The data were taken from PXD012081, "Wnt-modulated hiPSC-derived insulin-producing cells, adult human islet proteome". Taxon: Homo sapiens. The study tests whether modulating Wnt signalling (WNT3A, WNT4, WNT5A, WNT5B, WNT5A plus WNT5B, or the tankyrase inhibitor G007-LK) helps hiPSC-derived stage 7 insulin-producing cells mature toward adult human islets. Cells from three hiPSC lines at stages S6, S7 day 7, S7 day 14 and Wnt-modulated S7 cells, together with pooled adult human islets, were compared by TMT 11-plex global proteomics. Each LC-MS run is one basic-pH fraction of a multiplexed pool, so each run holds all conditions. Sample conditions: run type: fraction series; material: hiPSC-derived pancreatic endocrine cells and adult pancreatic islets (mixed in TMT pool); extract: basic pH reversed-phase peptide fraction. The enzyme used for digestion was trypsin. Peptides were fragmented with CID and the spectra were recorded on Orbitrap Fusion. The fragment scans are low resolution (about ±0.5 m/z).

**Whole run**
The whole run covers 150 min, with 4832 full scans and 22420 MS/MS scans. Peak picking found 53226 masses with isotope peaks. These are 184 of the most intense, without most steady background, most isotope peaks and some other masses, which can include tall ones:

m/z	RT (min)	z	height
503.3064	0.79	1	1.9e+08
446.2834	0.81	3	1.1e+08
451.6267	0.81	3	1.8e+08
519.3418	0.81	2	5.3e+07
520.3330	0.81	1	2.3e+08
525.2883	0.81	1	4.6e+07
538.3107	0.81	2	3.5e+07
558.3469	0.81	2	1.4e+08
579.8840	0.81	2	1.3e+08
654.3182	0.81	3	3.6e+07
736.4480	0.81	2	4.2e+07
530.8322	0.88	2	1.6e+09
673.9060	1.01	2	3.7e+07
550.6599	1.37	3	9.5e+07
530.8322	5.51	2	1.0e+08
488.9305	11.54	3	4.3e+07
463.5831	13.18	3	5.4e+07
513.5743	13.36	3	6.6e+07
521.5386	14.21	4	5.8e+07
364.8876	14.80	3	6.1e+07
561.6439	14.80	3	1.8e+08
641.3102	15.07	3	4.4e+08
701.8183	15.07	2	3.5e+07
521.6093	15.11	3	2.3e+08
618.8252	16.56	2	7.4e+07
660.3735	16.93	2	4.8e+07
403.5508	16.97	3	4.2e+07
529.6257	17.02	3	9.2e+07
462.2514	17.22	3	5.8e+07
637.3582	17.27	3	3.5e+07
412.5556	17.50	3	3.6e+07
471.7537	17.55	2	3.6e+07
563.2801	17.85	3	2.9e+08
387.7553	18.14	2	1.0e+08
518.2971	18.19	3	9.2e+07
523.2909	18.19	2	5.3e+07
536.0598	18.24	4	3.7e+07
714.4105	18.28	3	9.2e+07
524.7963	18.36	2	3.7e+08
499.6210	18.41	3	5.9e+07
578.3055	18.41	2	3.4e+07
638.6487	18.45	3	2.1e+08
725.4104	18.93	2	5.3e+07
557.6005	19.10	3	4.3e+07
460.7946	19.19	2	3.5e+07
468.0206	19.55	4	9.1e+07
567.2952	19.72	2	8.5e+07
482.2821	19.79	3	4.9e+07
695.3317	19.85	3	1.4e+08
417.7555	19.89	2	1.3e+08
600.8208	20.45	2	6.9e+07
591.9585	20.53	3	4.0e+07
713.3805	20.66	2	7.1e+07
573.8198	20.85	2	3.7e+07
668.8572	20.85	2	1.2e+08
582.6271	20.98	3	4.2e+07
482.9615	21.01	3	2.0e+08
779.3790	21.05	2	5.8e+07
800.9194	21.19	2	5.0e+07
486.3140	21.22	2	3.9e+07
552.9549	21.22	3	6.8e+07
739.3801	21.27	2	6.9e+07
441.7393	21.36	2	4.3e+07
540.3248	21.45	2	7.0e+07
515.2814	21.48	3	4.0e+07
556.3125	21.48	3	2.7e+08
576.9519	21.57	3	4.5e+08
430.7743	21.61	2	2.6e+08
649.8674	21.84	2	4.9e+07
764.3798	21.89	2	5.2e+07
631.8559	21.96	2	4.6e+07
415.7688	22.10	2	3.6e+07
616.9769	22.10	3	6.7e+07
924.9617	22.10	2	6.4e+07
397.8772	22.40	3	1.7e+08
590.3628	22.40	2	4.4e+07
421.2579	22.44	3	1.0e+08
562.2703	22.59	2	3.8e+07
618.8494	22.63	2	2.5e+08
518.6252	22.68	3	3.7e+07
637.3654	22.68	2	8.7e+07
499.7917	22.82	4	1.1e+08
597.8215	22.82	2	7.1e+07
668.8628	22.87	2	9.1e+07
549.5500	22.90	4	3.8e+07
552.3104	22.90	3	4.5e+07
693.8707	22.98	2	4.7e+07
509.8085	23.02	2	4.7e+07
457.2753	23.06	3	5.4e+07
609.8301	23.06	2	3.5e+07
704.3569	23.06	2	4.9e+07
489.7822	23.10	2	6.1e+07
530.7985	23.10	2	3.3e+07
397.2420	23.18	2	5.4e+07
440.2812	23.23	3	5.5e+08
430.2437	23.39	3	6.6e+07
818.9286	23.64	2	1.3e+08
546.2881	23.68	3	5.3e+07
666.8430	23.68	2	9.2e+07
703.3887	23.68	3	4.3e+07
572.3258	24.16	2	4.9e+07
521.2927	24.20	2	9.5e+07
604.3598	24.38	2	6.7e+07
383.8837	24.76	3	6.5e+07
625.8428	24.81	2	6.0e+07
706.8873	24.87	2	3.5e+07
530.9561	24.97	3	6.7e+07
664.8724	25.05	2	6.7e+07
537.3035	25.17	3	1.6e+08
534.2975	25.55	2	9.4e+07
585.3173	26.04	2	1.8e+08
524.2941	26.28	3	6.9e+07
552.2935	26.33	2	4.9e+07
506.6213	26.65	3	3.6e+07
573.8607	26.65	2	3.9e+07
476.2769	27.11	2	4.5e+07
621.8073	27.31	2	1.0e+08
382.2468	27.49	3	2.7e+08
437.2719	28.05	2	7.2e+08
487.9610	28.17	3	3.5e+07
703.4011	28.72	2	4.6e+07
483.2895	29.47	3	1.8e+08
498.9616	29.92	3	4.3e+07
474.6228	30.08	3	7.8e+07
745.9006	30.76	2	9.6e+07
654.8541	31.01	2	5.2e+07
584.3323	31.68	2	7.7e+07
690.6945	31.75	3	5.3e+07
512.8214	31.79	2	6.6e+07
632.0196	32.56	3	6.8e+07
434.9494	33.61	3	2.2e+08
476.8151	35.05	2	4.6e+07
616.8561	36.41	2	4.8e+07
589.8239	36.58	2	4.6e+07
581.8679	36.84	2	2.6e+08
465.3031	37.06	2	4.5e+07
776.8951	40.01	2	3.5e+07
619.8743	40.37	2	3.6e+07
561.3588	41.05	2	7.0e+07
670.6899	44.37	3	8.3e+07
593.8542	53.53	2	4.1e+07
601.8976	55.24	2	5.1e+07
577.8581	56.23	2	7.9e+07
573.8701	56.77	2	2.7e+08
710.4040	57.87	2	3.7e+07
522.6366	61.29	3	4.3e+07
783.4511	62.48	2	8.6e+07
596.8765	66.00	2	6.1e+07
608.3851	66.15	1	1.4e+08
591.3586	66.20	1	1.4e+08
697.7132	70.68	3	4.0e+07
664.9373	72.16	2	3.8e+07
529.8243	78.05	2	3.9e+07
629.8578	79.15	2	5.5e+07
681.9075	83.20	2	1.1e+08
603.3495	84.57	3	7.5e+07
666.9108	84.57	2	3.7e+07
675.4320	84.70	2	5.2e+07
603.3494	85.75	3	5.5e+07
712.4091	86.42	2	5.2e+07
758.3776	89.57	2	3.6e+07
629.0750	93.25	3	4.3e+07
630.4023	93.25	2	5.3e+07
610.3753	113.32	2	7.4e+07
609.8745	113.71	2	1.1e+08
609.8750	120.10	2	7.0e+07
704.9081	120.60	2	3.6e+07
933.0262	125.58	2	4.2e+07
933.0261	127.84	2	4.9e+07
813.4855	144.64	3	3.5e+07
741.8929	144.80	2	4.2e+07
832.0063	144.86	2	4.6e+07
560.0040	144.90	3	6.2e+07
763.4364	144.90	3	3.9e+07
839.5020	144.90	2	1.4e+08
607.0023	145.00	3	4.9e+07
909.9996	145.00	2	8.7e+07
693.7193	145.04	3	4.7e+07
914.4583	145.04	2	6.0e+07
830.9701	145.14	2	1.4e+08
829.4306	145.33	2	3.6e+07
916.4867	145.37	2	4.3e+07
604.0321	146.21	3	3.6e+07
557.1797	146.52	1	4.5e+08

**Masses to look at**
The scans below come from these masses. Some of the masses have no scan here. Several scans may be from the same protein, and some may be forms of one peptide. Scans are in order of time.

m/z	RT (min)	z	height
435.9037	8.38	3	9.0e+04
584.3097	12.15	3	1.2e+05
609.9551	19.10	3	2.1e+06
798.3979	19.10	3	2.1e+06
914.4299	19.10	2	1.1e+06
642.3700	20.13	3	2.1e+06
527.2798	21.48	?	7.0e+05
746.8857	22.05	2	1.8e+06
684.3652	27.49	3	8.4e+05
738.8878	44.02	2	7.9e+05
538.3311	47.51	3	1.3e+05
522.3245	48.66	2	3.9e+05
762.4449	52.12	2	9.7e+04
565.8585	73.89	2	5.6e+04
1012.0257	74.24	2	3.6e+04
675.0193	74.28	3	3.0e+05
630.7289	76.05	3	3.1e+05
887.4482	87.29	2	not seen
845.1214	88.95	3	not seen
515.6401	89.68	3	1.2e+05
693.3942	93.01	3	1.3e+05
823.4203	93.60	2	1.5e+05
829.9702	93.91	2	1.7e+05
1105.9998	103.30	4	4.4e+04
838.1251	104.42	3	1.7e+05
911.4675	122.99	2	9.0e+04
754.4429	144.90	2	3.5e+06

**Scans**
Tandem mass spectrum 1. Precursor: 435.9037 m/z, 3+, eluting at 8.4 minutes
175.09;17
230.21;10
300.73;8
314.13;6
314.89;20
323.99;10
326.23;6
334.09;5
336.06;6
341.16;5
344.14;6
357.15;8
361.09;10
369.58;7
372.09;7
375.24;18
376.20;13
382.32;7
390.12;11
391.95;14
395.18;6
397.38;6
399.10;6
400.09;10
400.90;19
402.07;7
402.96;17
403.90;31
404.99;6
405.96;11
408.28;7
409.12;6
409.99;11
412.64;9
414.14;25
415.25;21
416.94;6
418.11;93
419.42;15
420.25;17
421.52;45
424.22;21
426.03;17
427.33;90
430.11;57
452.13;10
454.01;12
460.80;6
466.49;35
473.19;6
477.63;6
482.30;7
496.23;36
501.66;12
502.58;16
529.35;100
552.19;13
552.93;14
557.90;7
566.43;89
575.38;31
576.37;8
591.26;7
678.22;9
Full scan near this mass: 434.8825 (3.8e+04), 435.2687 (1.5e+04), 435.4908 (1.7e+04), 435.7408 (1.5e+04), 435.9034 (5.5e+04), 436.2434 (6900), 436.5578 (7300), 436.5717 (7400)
Explained peaks:
* 175.09 = y1
* 314.89 = b3^2+
* 357.15 = y3-18
* 375.24 = y3
* 403.90 = y7^2+
* 430.11 = p-18^3+
* 460.80 = y8^2+
* 466.49 = b6^2+
* 482.30 = b2-17
* 501.66 = b7^2+
* 566.43 = b8^2+
* 591.26 = y5
* 678.22 = y6
What it could be:
1. [TMT6plex]-RLESSEAER, 99%
Protein: Ankycorbin (RAI14, Q9P0K7)

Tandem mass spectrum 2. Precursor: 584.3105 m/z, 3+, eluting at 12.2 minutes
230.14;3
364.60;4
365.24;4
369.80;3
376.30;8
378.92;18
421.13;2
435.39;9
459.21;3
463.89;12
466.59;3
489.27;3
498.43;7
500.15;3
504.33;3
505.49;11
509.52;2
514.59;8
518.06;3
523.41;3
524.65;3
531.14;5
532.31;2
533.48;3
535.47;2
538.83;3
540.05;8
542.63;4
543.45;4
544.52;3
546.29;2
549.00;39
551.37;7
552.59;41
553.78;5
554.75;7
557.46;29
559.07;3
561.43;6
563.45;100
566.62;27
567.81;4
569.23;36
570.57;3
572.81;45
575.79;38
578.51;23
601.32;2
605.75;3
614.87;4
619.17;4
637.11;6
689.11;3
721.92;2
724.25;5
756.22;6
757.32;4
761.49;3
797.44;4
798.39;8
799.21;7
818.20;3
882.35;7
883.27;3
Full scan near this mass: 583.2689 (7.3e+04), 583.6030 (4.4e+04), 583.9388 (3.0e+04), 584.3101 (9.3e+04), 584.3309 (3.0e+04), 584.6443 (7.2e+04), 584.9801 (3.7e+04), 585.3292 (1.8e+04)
Explained peaks:
* 376.30 = y1
* 378.92 = b5^2+
* 435.39 = b6^2+
* 463.89 = b7^2+
* 557.46 = b9^2+ or y8-18^2+
* 566.62 = y8^2+
* 578.51 = p-18^3+
* 724.25 = y4
* 756.22 = b5
* 882.35 = y6
* 883.27 = y6 isotope
What it could be:
1. [TMT6plex]-STNSHLGTSNM[Oxidation]K[TMT6plex], 99%
Protein: Replication factor C subunit 1 (RFC1, P35251)

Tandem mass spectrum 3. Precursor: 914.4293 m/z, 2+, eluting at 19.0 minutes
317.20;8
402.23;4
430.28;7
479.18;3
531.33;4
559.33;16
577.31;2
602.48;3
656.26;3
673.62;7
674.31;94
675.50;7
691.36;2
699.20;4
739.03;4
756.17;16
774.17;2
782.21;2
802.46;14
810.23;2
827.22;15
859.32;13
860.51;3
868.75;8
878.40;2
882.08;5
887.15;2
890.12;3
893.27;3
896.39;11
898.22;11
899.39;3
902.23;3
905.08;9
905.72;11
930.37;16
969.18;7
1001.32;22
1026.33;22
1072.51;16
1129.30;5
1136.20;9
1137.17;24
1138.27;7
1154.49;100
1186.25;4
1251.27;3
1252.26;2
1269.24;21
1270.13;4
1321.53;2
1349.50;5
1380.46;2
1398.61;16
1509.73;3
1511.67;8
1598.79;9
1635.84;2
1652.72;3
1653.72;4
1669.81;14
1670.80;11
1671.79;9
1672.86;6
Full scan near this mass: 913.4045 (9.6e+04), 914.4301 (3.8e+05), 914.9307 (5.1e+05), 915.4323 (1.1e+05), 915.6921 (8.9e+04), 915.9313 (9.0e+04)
Explained peaks:
* 317.20 = b1
* 402.23 = a2
* 430.28 = b2
* 479.18 = y4
* 531.33 = a3
* 559.33 = b3
* 656.26 = b4-18
* 674.31 = b4
* 675.50 = b4 isotope
* 699.20 = y6
* 756.17 = y7
* 802.46 = b5
* 810.23 = y8-17
* 827.22 = y8
* 859.32 = b6
* 860.51 = b6 isotope
* 898.22 = y9
* 899.39 = y9 isotope
* 905.08 = p-18^2+
* 930.37 = b7
* 969.18 = y10
* 1001.32 = b8
* 1026.33 = y11
* 1072.51 = b9
* 1154.49 = y12
* 1269.24 = y13
* 1270.13 = y13 isotope
* 1321.53 = a12
* 1349.50 = b12
* 1380.46 = y14-18
* 1398.61 = y14
* 1509.73 = b13
* 1511.67 = y15
* 1635.84 = b15-18
* 1653.72 = b15
What it could be:
1. [TMT6plex]-SIEDQGAAAGGYC[Carbamidomethyl]GSR, 99%
Protein: Neutral amino acid transporter B(0) (SLC1A5, Q15758)

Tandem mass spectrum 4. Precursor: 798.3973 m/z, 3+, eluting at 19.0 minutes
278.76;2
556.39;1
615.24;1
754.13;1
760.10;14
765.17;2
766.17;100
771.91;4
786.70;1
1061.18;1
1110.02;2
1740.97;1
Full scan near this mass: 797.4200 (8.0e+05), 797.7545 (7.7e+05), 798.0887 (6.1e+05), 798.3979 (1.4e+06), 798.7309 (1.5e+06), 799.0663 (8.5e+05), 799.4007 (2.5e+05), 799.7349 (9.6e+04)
Explained peaks: none
What it could be: not identified

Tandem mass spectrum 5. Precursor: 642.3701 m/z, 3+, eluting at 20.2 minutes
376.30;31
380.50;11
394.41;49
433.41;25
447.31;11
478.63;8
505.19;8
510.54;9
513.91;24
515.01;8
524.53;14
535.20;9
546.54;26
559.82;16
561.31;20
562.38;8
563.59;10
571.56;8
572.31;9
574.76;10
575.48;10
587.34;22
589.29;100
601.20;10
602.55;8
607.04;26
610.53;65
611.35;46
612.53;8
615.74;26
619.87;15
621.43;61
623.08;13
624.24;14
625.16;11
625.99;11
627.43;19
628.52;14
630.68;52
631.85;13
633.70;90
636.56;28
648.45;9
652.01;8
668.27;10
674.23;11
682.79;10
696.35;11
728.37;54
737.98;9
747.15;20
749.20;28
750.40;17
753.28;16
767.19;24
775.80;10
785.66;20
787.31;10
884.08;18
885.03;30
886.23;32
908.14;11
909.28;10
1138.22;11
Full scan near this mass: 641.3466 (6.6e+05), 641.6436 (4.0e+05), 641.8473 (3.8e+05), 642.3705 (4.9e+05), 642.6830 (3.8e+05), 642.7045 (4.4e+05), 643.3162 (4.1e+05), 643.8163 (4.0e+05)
Explained peaks:
* 376.30 = y1
* 394.41 = b3^2+
* 433.41 = y2
* 524.53 = b5^2+
* 561.31 = y3
* 562.38 = y3 isotope
* 587.34 = b1
* 589.29 = b6^2+
* 636.56 = p-18^3+
* 648.45 = y4
* 682.79 = b8^2+
* 747.15 = b9^2+
* 749.20 = y5
* 750.40 = y5 isotope
* 787.31 = b3
What it could be:
1. [TMT6plex]-K[TMT6plex]AEPYETSQGK[TMT6plex], 99%
Protein: Serine/threonine-protein kinase tousled-like 2 (TLK2, Q86UE8)

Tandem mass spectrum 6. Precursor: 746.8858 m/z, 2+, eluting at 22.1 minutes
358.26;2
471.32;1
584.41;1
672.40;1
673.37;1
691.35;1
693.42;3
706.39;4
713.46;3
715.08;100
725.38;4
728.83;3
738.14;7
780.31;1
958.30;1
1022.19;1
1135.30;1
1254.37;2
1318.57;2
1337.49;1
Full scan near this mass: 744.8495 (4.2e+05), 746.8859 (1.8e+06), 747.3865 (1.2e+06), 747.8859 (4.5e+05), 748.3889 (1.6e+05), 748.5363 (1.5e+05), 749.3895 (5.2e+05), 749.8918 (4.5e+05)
Explained peaks:
* 358.26 = b1
* 471.32 = b2
* 584.41 = b3
* 713.46 = b4
* 738.14 = p-18^2+
* 1318.57 = b9
What it could be:
1. [TMT6plex]-QILETM[Oxidation]QNDR, 90%
Protein: Golgin subfamily A member 2 (GOLGA2, Q08379)

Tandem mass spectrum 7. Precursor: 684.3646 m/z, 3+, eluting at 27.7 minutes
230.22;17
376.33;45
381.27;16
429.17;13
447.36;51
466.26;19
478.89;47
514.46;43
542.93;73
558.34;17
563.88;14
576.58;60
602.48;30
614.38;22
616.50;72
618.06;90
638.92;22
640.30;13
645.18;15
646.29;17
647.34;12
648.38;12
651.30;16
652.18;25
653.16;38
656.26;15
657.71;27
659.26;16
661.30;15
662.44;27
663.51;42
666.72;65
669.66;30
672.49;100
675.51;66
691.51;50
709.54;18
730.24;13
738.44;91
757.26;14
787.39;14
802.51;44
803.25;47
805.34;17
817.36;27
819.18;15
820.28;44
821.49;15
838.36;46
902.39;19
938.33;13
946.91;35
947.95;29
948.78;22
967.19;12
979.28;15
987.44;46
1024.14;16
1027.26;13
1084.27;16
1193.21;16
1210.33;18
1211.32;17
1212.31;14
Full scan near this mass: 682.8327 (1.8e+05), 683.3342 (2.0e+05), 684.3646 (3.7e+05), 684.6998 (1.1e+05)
Explained peaks:
* 376.33 = y1
* 447.36 = y2
* 478.89 = b7^2+
* 514.46 = b8^2+
* 542.93 = b9^2+
* 558.34 = b3 or y3-18
* 576.58 = y3
* 616.50 = b10^2+
* 663.51 = y10^2+
* 691.51 = y4
* 709.54 = b5-17
* 738.44 = b12^2+
* 803.25 = b13^2+
* 820.28 = y5
* 838.36 = b14^2+
What it could be:
1. [TMT6plex]-RATPATEAGFEDEAK[TMT6plex], 99%
Protein: Sterol regulatory element-binding protein 2 (SREBF2, Q12772)

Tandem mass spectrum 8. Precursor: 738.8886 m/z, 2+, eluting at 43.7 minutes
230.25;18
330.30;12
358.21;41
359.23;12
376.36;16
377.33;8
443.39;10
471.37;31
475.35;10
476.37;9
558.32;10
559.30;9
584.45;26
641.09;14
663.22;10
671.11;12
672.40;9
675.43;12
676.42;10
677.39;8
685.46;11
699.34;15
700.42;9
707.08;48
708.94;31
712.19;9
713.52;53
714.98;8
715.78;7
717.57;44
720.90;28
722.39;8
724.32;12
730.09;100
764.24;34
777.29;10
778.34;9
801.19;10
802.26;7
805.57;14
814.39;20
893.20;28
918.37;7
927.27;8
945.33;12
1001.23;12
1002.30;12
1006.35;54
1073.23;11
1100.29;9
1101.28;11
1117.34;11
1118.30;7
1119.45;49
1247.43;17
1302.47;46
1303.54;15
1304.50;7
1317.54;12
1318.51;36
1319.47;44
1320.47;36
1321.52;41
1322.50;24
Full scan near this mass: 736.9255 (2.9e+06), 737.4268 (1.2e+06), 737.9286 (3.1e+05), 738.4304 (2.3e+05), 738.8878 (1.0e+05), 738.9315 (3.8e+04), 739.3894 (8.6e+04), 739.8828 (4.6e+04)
Against scan 6, the neutral mass is about 15.99 Da lighter. The peaks in common include that scan's b1, b2, b3 and b4. Shifted by that mass: that scan's b9 to 1302.47.
Explained peaks:
* 330.30 = a1
* 358.21 = b1
* 359.23 = b1 isotope
* 443.39 = a2
* 471.37 = b2
* 584.45 = b3
* 663.22 = y5
* 685.46 = a4
* 713.52 = b4
* 730.09 = p-18^2+
* 764.24 = y6
* 814.39 = b5
* 893.20 = y7
* 927.27 = b6-18
* 945.33 = b6
* 1006.35 = y8
* 1119.45 = y9
* 1302.47 = b9
* 1303.54 = b9 isotope
What it could be:
1. [TMT6plex]-QILETMQNDR, 99%
Protein: Golgin subfamily A member 2 (GOLGA2, Q08379)

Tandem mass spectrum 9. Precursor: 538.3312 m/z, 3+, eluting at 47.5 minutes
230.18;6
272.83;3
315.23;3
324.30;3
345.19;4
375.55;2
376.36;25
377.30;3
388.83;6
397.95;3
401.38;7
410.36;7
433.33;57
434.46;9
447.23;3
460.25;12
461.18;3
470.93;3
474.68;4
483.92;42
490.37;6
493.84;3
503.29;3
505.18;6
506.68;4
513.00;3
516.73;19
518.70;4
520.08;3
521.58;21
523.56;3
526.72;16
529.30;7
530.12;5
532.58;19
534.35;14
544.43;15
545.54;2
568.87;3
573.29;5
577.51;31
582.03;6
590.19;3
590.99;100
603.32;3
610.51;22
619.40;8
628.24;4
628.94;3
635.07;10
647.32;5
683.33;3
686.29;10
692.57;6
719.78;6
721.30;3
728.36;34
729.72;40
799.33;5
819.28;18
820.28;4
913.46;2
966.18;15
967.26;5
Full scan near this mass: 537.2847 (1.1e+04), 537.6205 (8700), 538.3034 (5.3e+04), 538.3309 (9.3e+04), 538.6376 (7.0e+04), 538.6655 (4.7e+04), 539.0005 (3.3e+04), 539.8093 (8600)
Explained peaks:
* 345.19 = b1
* 376.36 = y1
* 377.30 = y1 isotope
* 447.23 = y2
* 460.25 = b2
* 461.18 = b2 isotope
* 526.72 = b7-18^2+ or b7-17^2+
* 532.58 = p-18^3+
* 544.43 = y3
* 545.54 = y3 isotope
* 573.29 = b3
* 577.51 = y8^2+
* 610.51 = b9-18^2+
* 619.40 = b9^2+
* 635.07 = y9^2+
* 686.29 = b4
* 913.46 = b6
What it could be:
1. [TMT6plex]-DDILINRPAK[TMT6plex], 98%
Protein: U3 small nucleolar RNA-associated protein 15 homolog (UTP15, Q8TED0)

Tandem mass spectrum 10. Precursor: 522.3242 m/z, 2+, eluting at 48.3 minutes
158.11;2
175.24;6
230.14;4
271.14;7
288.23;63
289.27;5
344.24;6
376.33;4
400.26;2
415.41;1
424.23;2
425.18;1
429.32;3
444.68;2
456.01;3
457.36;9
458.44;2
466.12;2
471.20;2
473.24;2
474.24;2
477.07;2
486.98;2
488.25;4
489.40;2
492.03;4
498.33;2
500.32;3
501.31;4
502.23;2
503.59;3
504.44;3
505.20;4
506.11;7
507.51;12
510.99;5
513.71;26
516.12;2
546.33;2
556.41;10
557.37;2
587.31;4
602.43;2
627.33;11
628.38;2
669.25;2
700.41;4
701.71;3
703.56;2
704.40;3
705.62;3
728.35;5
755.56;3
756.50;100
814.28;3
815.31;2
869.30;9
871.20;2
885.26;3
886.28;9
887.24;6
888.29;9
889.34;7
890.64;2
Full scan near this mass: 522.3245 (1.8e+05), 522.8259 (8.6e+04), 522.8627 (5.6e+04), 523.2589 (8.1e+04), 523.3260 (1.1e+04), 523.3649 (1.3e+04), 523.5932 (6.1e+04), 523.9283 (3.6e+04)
Explained peaks:
* 175.24 = y1
* 271.14 = y2-17
* 288.23 = y2
* 344.24 = b1
* 429.32 = a2
* 457.36 = b2
* 458.44 = b2 isotope
* 488.25 = y4
* 489.40 = y4 isotope
* 556.41 = b3
* 557.37 = b3 isotope
* 587.31 = y5
* 627.33 = b4
* 628.38 = b4 isotope
* 700.41 = y6
* 756.50 = b5
What it could be:
1. [TMT6plex]-NLVAELR, 99%
Protein: NHS-like protein 3 (NHSL3, Q9P206)

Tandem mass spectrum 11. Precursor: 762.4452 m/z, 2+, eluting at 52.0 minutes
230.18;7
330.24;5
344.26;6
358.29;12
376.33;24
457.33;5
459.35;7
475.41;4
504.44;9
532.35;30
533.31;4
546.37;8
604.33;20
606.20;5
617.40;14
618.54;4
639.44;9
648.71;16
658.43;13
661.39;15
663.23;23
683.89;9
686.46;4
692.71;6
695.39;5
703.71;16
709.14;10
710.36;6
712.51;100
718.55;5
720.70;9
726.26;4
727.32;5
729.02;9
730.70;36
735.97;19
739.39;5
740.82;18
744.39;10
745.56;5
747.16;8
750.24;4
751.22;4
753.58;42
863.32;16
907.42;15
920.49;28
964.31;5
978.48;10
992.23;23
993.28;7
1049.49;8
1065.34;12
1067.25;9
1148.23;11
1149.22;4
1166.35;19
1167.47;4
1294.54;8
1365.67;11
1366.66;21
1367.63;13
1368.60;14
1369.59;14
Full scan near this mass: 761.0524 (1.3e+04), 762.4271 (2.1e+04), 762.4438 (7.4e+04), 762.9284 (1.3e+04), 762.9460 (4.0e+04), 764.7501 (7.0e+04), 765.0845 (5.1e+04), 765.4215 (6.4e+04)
Explained peaks:
* 330.24 = a1
* 358.29 = b1 or y1-18
* 376.33 = y1
* 457.33 = y2-18
* 459.35 = b2
* 475.41 = y2
* 532.35 = y3
* 546.37 = b3
* 617.40 = b4
* 618.54 = b4 isotope
* 661.39 = y4
* 753.58 = p-18^2+
* 863.32 = b6
* 907.42 = y6
* 978.48 = y7
* 992.23 = b7
* 993.28 = b7 isotope
* 1049.49 = b8
* 1065.34 = y8
* 1166.35 = y9
* 1167.47 = y9 isotope
What it could be:
1. [TMT6plex]-QTSAFVEGVK[TMT6plex], 99%
Protein: tRNA pseudouridine(38/39) synthase (PUS3, Q9BZE2)

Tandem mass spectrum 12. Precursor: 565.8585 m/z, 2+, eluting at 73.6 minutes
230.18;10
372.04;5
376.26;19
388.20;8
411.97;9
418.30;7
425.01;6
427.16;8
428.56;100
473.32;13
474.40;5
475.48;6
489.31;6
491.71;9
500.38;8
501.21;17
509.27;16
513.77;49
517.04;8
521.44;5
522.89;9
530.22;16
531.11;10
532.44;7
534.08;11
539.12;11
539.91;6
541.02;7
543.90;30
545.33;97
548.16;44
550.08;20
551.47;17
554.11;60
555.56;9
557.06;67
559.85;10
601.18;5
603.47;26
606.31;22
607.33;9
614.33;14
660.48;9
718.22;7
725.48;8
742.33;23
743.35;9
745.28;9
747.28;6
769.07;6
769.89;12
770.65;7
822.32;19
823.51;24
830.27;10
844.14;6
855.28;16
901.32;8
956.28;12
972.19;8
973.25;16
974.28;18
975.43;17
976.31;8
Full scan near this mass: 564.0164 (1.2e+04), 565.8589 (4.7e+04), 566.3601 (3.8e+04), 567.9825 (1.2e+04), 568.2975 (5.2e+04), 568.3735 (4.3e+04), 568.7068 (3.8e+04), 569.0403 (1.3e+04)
Explained peaks:
* 388.20 = b2
* 473.32 = a3
* 501.21 = b3
* 557.06 = p-18^2+
* 614.33 = b4
* 742.33 = b5
* 743.35 = y6
* 830.27 = y7
What it could be:
1. [TMT6plex]-ASLLQLTR, 99%
Protein: Kinetochore protein Spc24 (SPC24, Q8NBT2)

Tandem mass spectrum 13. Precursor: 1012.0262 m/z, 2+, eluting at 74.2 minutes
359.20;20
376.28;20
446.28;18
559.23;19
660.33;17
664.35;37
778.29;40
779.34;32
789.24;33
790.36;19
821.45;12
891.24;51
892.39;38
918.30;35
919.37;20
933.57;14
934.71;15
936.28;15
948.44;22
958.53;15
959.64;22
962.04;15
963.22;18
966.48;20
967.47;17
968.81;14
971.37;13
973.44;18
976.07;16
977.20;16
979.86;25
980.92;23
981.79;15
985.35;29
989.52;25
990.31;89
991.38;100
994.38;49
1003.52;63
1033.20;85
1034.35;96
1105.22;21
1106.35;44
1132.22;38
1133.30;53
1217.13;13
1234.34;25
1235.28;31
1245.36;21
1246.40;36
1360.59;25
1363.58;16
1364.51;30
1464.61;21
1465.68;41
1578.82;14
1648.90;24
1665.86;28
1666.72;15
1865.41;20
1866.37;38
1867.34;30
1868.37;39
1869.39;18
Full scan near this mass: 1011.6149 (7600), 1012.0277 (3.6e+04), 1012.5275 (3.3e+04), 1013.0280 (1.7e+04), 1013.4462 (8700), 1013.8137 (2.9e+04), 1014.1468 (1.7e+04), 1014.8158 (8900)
Explained peaks:
* 359.20 = b1 or y1-17
* 376.28 = y1
* 446.28 = b2
* 559.23 = b3
* 660.33 = b4
* 664.35 = y3
* 778.29 = y4
* 789.24 = b5
* 790.36 = b5 isotope
* 891.24 = y5
* 918.30 = b6
* 919.37 = b6 isotope
* 973.44 = y6-17
* 990.31 = y6
* 1033.20 = b7
* 1105.22 = y7
* 1132.22 = b8
* 1234.34 = y8
* 1245.36 = b9
* 1363.58 = y9
* 1464.61 = y10
What it could be:
1. [TMT6plex]-ESLTEEDVLNC[Carbamidomethyl]QK[TMT6plex], 99%
Protein: Integrator complex subunit 13 (INTS13, Q9NVM9)

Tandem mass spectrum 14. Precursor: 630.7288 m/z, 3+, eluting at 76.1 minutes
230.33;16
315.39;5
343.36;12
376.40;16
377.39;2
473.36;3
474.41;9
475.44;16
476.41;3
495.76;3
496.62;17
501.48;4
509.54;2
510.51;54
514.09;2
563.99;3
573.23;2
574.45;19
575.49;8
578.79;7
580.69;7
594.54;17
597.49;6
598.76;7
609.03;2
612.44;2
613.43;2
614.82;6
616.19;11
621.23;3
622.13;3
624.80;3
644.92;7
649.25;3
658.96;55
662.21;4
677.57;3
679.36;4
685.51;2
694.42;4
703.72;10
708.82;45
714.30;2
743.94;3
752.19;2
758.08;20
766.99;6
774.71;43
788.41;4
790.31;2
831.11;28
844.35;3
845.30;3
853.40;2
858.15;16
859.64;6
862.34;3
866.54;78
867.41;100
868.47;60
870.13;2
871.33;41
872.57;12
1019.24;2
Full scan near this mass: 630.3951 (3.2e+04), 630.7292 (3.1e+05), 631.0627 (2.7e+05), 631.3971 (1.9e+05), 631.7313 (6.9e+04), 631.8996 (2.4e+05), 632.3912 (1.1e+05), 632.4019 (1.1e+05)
Explained peaks:
* 315.39 = a1
* 343.36 = b1
* 376.40 = y1
* 377.39 = y1 isotope
* 474.41 = b2
* 475.44 = y2
* 476.41 = y2 isotope
* 510.51 = b5^2+
* 574.45 = y3
* 594.54 = b7^2+
* 685.51 = y4-18
* 703.72 = y4
* 708.82 = b9^2+ or y9^2+
* 758.08 = b10^2+
* 774.71 = y10^2+
What it could be:
1. [TMT6plex]-LMTSK[TMT6plex]PAEVVK[TMT6plex], 99%
Protein: Integrator complex subunit 4 (INTS4, Q96HW7)

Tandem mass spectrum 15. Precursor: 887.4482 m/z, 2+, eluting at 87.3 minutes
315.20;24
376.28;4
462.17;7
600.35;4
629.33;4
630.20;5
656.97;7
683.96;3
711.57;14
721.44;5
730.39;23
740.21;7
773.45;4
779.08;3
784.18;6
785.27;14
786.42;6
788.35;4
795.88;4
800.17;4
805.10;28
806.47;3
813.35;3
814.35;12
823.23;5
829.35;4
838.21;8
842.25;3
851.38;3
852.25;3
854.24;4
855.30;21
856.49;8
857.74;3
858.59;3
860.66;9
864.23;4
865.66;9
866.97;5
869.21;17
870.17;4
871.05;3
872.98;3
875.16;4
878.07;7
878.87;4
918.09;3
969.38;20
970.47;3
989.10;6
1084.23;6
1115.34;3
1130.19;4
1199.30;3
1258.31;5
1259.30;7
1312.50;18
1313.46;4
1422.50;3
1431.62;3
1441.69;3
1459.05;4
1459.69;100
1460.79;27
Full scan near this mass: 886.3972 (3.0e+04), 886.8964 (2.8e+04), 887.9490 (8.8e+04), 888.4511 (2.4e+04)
Explained peaks:
* 315.20 = a1 or y3
* 462.17 = y4
* 600.35 = b3
* 629.33 = a4
* 785.27 = b5
* 786.42 = b5 isotope
* 805.10 = y7
* 838.21 = b6-18
* 969.38 = b7
* 970.47 = b7 isotope
* 1084.23 = b8
* 1199.30 = b9
* 1312.50 = b10
* 1313.46 = b10 isotope
* 1441.69 = b11-18
* 1459.69 = b11
* 1460.79 = b11 isotope
What it could be:
1. [TMT6plex]-LEQGQAIDDLM[Oxidation]PAQ, 99%
Protein: Creatine kinase B-type (CKB, P12277)

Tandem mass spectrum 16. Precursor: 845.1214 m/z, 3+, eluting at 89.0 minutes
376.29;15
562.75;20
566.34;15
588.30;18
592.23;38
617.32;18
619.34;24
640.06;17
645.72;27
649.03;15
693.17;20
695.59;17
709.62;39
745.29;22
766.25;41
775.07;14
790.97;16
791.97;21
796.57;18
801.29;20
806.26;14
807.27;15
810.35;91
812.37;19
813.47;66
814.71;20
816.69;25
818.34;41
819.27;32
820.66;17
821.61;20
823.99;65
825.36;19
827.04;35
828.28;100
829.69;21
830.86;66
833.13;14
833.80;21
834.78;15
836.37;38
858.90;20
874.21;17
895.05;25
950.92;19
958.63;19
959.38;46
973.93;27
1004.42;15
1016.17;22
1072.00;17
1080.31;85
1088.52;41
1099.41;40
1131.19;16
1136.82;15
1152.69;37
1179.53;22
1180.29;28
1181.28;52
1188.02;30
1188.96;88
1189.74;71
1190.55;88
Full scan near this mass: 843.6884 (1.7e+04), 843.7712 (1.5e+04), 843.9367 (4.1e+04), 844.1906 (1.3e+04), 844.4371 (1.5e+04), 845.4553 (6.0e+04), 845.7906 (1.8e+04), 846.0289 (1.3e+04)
Explained peaks:
* 588.30 = b3
* 617.32 = y5
* 709.62 = b8^2+
* 766.25 = b9^2+
* 801.29 = b5-17
* 818.34 = b5
* 821.61 = b10-18^2+
* 830.86 = b10^2+
* 858.90 = y12^2+
* 959.38 = b12^2+
* 973.93 = y14^2+
* 1080.31 = b14^2+
* 1088.52 = y16^2+
* 1136.82 = b15^2+
* 1180.29 = b16^2+
What it could be:
1. [TMT6plex]-QTETEK[TMT6plex]NQLEQELELSR, 99%
Protein: Centrosomal protein of 128 kDa (CEP128, Q6ZU80)

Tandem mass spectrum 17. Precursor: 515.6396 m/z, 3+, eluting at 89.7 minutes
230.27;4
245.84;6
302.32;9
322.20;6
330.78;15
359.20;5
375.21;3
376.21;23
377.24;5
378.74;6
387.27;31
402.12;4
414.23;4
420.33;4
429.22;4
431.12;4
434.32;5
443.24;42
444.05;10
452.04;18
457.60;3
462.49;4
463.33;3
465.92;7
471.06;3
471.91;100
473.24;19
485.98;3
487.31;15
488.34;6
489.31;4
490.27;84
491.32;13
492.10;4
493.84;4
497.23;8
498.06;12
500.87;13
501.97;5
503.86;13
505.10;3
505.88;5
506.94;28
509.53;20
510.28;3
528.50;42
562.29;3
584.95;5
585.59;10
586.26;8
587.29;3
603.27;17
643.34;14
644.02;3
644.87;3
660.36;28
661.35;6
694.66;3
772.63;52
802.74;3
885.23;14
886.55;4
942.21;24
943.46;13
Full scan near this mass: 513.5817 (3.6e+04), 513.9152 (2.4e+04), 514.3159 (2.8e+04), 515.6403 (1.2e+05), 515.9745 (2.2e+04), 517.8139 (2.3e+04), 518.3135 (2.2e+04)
Explained peaks:
* 302.32 = y3^2+
* 330.78 = y4^2+
* 359.20 = y1-17
* 376.21 = y1
* 377.24 = y1 isotope
* 387.27 = y5^2+
* 443.24 = b7^2+
* 452.04 = y6^2+
* 471.91 = b8^2+
* 473.24 = b3
* 490.27 = y2
* 491.32 = y2 isotope
* 528.50 = b9^2+
* 585.59 = b10^2+ or y9-18^2+
* 586.26 = b4
* 587.29 = b4 isotope
* 603.27 = y3
* 643.34 = b5
* 660.36 = y4
* 661.35 = y4 isotope
What it could be:
1. [TMT6plex]-AGDLGEIGLNK[TMT6plex], 99%
Protein: G patch domain-containing protein 1 (GPATCH1, Q9BRR8)

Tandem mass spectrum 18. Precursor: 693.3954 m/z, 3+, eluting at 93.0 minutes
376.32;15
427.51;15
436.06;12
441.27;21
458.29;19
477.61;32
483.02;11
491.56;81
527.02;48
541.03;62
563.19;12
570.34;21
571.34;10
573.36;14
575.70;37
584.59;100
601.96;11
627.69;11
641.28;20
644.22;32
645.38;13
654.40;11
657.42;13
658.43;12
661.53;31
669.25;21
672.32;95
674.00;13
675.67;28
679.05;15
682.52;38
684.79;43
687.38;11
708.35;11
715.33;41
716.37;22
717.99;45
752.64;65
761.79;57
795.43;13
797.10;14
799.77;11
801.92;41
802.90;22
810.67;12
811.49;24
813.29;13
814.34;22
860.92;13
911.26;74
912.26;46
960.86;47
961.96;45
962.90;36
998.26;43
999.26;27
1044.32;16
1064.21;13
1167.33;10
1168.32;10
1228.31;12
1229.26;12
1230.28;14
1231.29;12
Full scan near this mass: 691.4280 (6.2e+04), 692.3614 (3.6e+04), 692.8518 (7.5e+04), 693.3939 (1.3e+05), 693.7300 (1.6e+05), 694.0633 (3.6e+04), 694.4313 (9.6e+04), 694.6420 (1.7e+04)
Explained peaks:
* 458.29 = y3
* 584.59 = b8^2+
* 644.22 = y5
* 645.38 = y5 isotope
* 682.52 = b10^2+
* 687.38 = p-18^3+
* 708.35 = b4-17
* 715.33 = y6
* 716.37 = y6 isotope
* 717.99 = b11^2+
* 761.79 = b12^2+
* 810.67 = b13^2+
* 814.34 = y7
* 911.26 = y8
* 912.26 = y8 isotope
* 998.26 = y9
* 999.26 = y9 isotope
* 1167.33 = b8
What it could be:
1. [TMT6plex]-ERPLQQVSPVASVPWR, 99%
Protein: Uncharacterized protein KIAA1671 (KIAA1671, Q9BY89)

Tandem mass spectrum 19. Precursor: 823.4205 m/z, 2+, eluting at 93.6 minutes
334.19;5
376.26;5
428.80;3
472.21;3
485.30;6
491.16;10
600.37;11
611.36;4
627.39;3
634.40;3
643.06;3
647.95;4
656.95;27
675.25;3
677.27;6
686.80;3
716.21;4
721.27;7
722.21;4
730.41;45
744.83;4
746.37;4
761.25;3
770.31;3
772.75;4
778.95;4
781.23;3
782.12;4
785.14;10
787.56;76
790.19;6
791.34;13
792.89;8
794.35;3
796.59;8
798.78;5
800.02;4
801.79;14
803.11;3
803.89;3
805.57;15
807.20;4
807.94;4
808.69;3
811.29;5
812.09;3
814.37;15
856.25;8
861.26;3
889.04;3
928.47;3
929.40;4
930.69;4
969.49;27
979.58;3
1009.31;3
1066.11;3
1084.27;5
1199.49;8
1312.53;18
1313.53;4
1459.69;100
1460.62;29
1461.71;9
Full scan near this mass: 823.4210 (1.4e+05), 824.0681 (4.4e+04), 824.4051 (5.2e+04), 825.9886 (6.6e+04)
Compared with scan 15, this peptide measures about 128.06 Da lighter. Recurring here: scan 15's b3, b5, b7, b8, b9, b10 and b11. Shifted by that mass: scan 15's y4 to 334.19 (y3 here), y7 to 677.27 (y6 here).
Explained peaks:
* 334.19 = y3
* 472.21 = b2
* 600.37 = b3
* 656.95 = b4
* 677.27 = y6
* 785.14 = b5
* 790.19 = y7
* 814.37 = p-18^2+
* 856.25 = b6
* 861.26 = y8
* 969.49 = b7
* 1084.27 = b8
* 1199.49 = b9
* 1312.53 = b10
* 1313.53 = b10 isotope
* 1459.69 = b11
* 1460.62 = b11 isotope
What it could be:
1. [TMT6plex]-LEQGQAIDDLM[Oxidation]PA, 99%
Protein: Creatine kinase B-type (CKB, P12277)

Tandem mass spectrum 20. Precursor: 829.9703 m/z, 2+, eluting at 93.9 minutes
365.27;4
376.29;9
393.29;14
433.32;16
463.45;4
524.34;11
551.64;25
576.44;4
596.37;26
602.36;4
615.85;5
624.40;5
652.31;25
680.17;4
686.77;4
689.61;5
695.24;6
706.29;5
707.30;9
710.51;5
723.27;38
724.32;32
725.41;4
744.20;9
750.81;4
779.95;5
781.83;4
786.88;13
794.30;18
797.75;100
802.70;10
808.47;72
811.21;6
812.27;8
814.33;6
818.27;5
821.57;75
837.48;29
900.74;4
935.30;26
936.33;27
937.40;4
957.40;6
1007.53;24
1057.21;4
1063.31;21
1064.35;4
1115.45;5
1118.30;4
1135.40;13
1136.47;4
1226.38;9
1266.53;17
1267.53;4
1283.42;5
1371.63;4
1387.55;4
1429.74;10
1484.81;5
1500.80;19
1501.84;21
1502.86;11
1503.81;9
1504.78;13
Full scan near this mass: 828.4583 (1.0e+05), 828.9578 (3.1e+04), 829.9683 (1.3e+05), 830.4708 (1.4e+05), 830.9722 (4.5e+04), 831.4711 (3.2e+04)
Explained peaks:
* 365.27 = a1
* 376.29 = y1
* 393.29 = b1
* 433.32 = y2
* 524.34 = b2
* 596.37 = y3
* 624.40 = a3
* 652.31 = b3
* 695.24 = a4
* 707.30 = y4-17
* 723.27 = b4
* 794.30 = a5
* 837.48 = y5
* 935.30 = b6
* 936.33 = y6
* 937.40 = y6 isotope
* 1007.53 = y7
* 1063.31 = b7
* 1064.35 = b7 isotope
* 1135.40 = y8
* 1136.47 = y8 isotope
* 1226.38 = b8
* 1266.53 = y9 or b9-17
* 1283.42 = b9
What it could be:
1. [TMT6plex]-YMQAVIQYGK[TMT6plex], 99%
Protein: Peptidyl-prolyl cis-trans isomerase FKBP5 (FKBP5, Q13451)

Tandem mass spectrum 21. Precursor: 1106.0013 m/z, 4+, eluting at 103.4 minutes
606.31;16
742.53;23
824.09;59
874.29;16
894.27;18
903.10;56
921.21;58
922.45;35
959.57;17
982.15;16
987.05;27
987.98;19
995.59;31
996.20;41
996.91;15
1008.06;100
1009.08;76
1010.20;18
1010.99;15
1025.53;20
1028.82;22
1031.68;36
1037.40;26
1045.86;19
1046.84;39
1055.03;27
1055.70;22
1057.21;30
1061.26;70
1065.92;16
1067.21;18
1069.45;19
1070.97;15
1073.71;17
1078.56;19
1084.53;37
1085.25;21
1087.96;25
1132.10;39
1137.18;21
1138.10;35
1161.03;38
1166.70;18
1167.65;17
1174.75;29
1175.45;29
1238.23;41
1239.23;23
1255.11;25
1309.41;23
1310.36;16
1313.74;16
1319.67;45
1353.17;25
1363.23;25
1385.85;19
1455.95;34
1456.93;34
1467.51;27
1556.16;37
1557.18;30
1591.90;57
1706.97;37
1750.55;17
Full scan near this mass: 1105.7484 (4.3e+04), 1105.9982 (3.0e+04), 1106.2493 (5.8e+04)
Explained peaks:
* 606.31 = b9^2+
* 824.09 = y8
* 874.29 = b6
* 903.10 = b15^2+ or y9-18
* 921.21 = y9
* 996.20 = b16^2+
* 1008.06 = y10
* 1009.08 = y10 isotope
* 1137.18 = y11
* 1175.45 = b19^2+
* 1238.23 = y12
* 1239.23 = y12 isotope
* 1255.11 = b20^2+
* 1309.41 = y13
* 1310.36 = y13 isotope
* 1455.95 = b24^2+
* 1556.16 = b26^2+
What it could be:
1. [TMT6plex]-DTDTLVHEAGSQYGTWTEQC[Carbamidomethyl]QSGESLATESPDSSATSTR isolated at M+2, 55%
2. [TMT6plex]-DTDTLVHEAGSQYGTWTEQC[Carbamidomethyl]Q[Deamidated]SGESLATESPDSSATSTR isolated at M+1, 15%
3. [TMT6plex]-DTDTLVHEAGSQYGTWTEQ[Deamidated]C[Carbamidomethyl]QSGESLATESPDSSATSTR isolated at M+1, 10%
4. [TMT6plex]-DTDTLVHEAGSQ[Deamidated]YGTWTEQC[Carbamidomethyl]QSGESLATESPDSSATSTR isolated at M+1, 10%
The 1 Da shift has two readings: isotope or deamidation.
Protein: Uncharacterized protein KIAA1671 (KIAA1671, Q9BY89)

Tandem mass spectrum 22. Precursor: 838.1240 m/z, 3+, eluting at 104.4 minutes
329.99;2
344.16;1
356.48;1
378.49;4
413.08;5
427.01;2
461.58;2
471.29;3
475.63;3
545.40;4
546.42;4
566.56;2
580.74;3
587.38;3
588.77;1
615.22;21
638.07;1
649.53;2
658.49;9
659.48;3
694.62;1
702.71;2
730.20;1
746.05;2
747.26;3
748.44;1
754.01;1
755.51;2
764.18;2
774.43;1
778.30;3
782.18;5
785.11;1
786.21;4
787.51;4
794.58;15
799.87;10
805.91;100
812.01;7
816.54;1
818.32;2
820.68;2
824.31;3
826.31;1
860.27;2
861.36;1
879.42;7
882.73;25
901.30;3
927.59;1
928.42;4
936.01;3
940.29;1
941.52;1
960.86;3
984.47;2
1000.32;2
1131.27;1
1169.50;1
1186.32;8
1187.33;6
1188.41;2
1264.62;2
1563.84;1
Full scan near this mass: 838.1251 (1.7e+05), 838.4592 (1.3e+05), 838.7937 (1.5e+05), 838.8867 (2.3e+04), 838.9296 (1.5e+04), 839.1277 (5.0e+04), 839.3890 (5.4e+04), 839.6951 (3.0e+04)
Explained peaks:
* 378.49 = b3^2+
* 427.01 = b4^2+
* 587.38 = b1
* 615.22 = b8-98^2+
* 658.49 = b2
* 659.48 = b2 isotope
* 747.26 = y7
* 748.44 = y7 isotope
* 778.30 = b11-98^2+
* 805.91 = p-98^3+
* 936.01 = b14-98^2+
* 984.47 = b14^2+
What it could be:
1. [TMT6plex]-K[TMT6plex]APPPPIS[Phospho]PTQLSDVSSPR, 95%
Protein: Ankycorbin (RAI14, Q9P0K7)

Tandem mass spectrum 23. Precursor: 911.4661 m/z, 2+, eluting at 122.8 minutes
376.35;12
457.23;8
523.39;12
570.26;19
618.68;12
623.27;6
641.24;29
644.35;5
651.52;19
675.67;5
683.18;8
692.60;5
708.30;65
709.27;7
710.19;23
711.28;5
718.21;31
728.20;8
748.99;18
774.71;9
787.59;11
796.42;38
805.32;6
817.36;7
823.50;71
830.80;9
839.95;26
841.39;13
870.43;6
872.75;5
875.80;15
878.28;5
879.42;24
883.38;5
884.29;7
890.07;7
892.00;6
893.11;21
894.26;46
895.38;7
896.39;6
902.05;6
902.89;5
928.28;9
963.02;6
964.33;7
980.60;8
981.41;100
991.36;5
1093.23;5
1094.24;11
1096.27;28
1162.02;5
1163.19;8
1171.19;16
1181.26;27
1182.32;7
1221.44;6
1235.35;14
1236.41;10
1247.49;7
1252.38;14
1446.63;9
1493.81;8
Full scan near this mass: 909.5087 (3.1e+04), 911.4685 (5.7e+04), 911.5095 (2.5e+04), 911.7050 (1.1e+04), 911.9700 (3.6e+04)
Explained peaks:
* 376.35 = y1
* 457.23 = b4
* 523.39 = y2
* 570.26 = b5
* 623.27 = b6-18
* 641.24 = b6
* 651.52 = y3
* 708.30 = y4
* 709.27 = y4 isotope
* 710.19 = b7-18
* 711.28 = b7-18 isotope
* 728.20 = b7
* 796.42 = y12^2+
* 823.50 = b8-18
* 830.80 = y13-18^2+
* 839.95 = y13^2+
* 841.39 = b8
* 894.26 = y5
* 895.38 = y5 isotope
* 928.28 = b9
* 964.33 = y6-17
* 981.41 = y6
* 1096.27 = b10-18
* 1252.38 = y9
* 1446.63 = b13
What it could be:
1. [Acetyl]-TSPEIASLSWGQM[Oxidation]K[TMT6plex], 99%
Protein: Mth938 domain-containing protein (AAMDC, Q9H7C9)

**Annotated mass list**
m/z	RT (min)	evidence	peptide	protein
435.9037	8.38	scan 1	[TMT6plex]-RLESSEAER	RAI14
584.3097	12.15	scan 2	[TMT6plex]-STNSHLGTSNM[Oxidation]K[TMT6plex]	RFC1
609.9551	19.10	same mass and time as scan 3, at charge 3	[TMT6plex]-SIEDQGAAAGGYC[Carbamidomethyl]GSR	SLC1A5
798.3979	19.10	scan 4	unlabelled	-
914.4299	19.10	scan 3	[TMT6plex]-SIEDQGAAAGGYC[Carbamidomethyl]GSR	SLC1A5
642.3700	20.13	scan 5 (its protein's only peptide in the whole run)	[TMT6plex]-K[TMT6plex]AEPYETSQGK[TMT6plex]	TLK2 (rests on one peptide)
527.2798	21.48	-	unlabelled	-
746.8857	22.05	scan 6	[TMT6plex]-QILETM[Oxidation]QNDR	GOLGA2
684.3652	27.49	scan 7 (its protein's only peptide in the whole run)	[TMT6plex]-RATPATEAGFEDEAK[TMT6plex]	SREBF2 (rests on one peptide)
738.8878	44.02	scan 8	[TMT6plex]-QILETMQNDR	GOLGA2
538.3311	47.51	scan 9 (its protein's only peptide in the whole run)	[TMT6plex]-DDILINRPAK[TMT6plex]	UTP15 (rests on one peptide)
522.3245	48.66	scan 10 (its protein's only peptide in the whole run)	[TMT6plex]-NLVAELR	NHSL3 (rests on one peptide)
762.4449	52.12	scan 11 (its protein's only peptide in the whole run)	[TMT6plex]-QTSAFVEGVK[TMT6plex]	PUS3 (rests on one peptide)
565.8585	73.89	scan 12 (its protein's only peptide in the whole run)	[TMT6plex]-ASLLQLTR	SPC24 (rests on one peptide)
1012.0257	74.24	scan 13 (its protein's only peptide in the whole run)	[TMT6plex]-ESLTEEDVLNC[Carbamidomethyl]QK[TMT6plex]	INTS13 (rests on one peptide)
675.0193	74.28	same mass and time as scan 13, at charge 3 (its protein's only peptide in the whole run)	[TMT6plex]-ESLTEEDVLNC[Carbamidomethyl]QK[TMT6plex]	INTS13 (rests on one peptide)
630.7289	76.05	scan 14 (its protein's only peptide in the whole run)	[TMT6plex]-LMTSK[TMT6plex]PAEVVK[TMT6plex]	INTS4 (rests on one peptide)
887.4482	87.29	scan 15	[TMT6plex]-LEQGQAIDDLM[Oxidation]PAQ	CKB
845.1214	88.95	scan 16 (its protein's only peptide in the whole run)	[TMT6plex]-QTETEK[TMT6plex]NQLEQELELSR	CEP128 (rests on one peptide)
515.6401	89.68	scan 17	[TMT6plex]-AGDLGEIGLNK[TMT6plex]	GPATCH1
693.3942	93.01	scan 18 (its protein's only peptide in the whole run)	[TMT6plex]-ERPLQQVSPVASVPWR	KIAA1671 (rests on one peptide)
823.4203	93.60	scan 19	[TMT6plex]-LEQGQAIDDLM[Oxidation]PA	CKB
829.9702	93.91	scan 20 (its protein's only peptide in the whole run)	[TMT6plex]-YMQAVIQYGK[TMT6plex]	FKBP5 (rests on one peptide)
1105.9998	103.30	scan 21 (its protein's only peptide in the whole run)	[TMT6plex]-DTDTLVHEAGSQYGTWTEQC[Carbamidomethyl]QSGESLATESPDSSATSTR isolated at M+2 (uncertain)	KIAA1671 (rests on one peptide)
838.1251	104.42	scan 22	[TMT6plex]-K[TMT6plex]APPPPIS[Phospho]PTQLSDVSSPR	RAI14
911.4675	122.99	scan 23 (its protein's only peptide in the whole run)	[Acetyl]-TSPEIASLSWGQM[Oxidation]K[TMT6plex]	AAMDC (rests on one peptide)
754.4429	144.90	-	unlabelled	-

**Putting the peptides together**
- Scans 1 and 22: 2 peptides of Ankycorbin (RAI14, Q9P0K7). These scans cover residues 274-292 and 444-452 of its 980 residues.
- Scans 15 and 19: 2 peptides of Creatine kinase B-type (CKB, P12277). These scans cover residues 367-380 of its 381 residues.
- Scans 18 and 21: 2 peptides of Uncharacterized protein KIAA1671 (KIAA1671, Q9BY89). These scans cover residues 1481-1496 and 1526-1564 of its 1806 residues.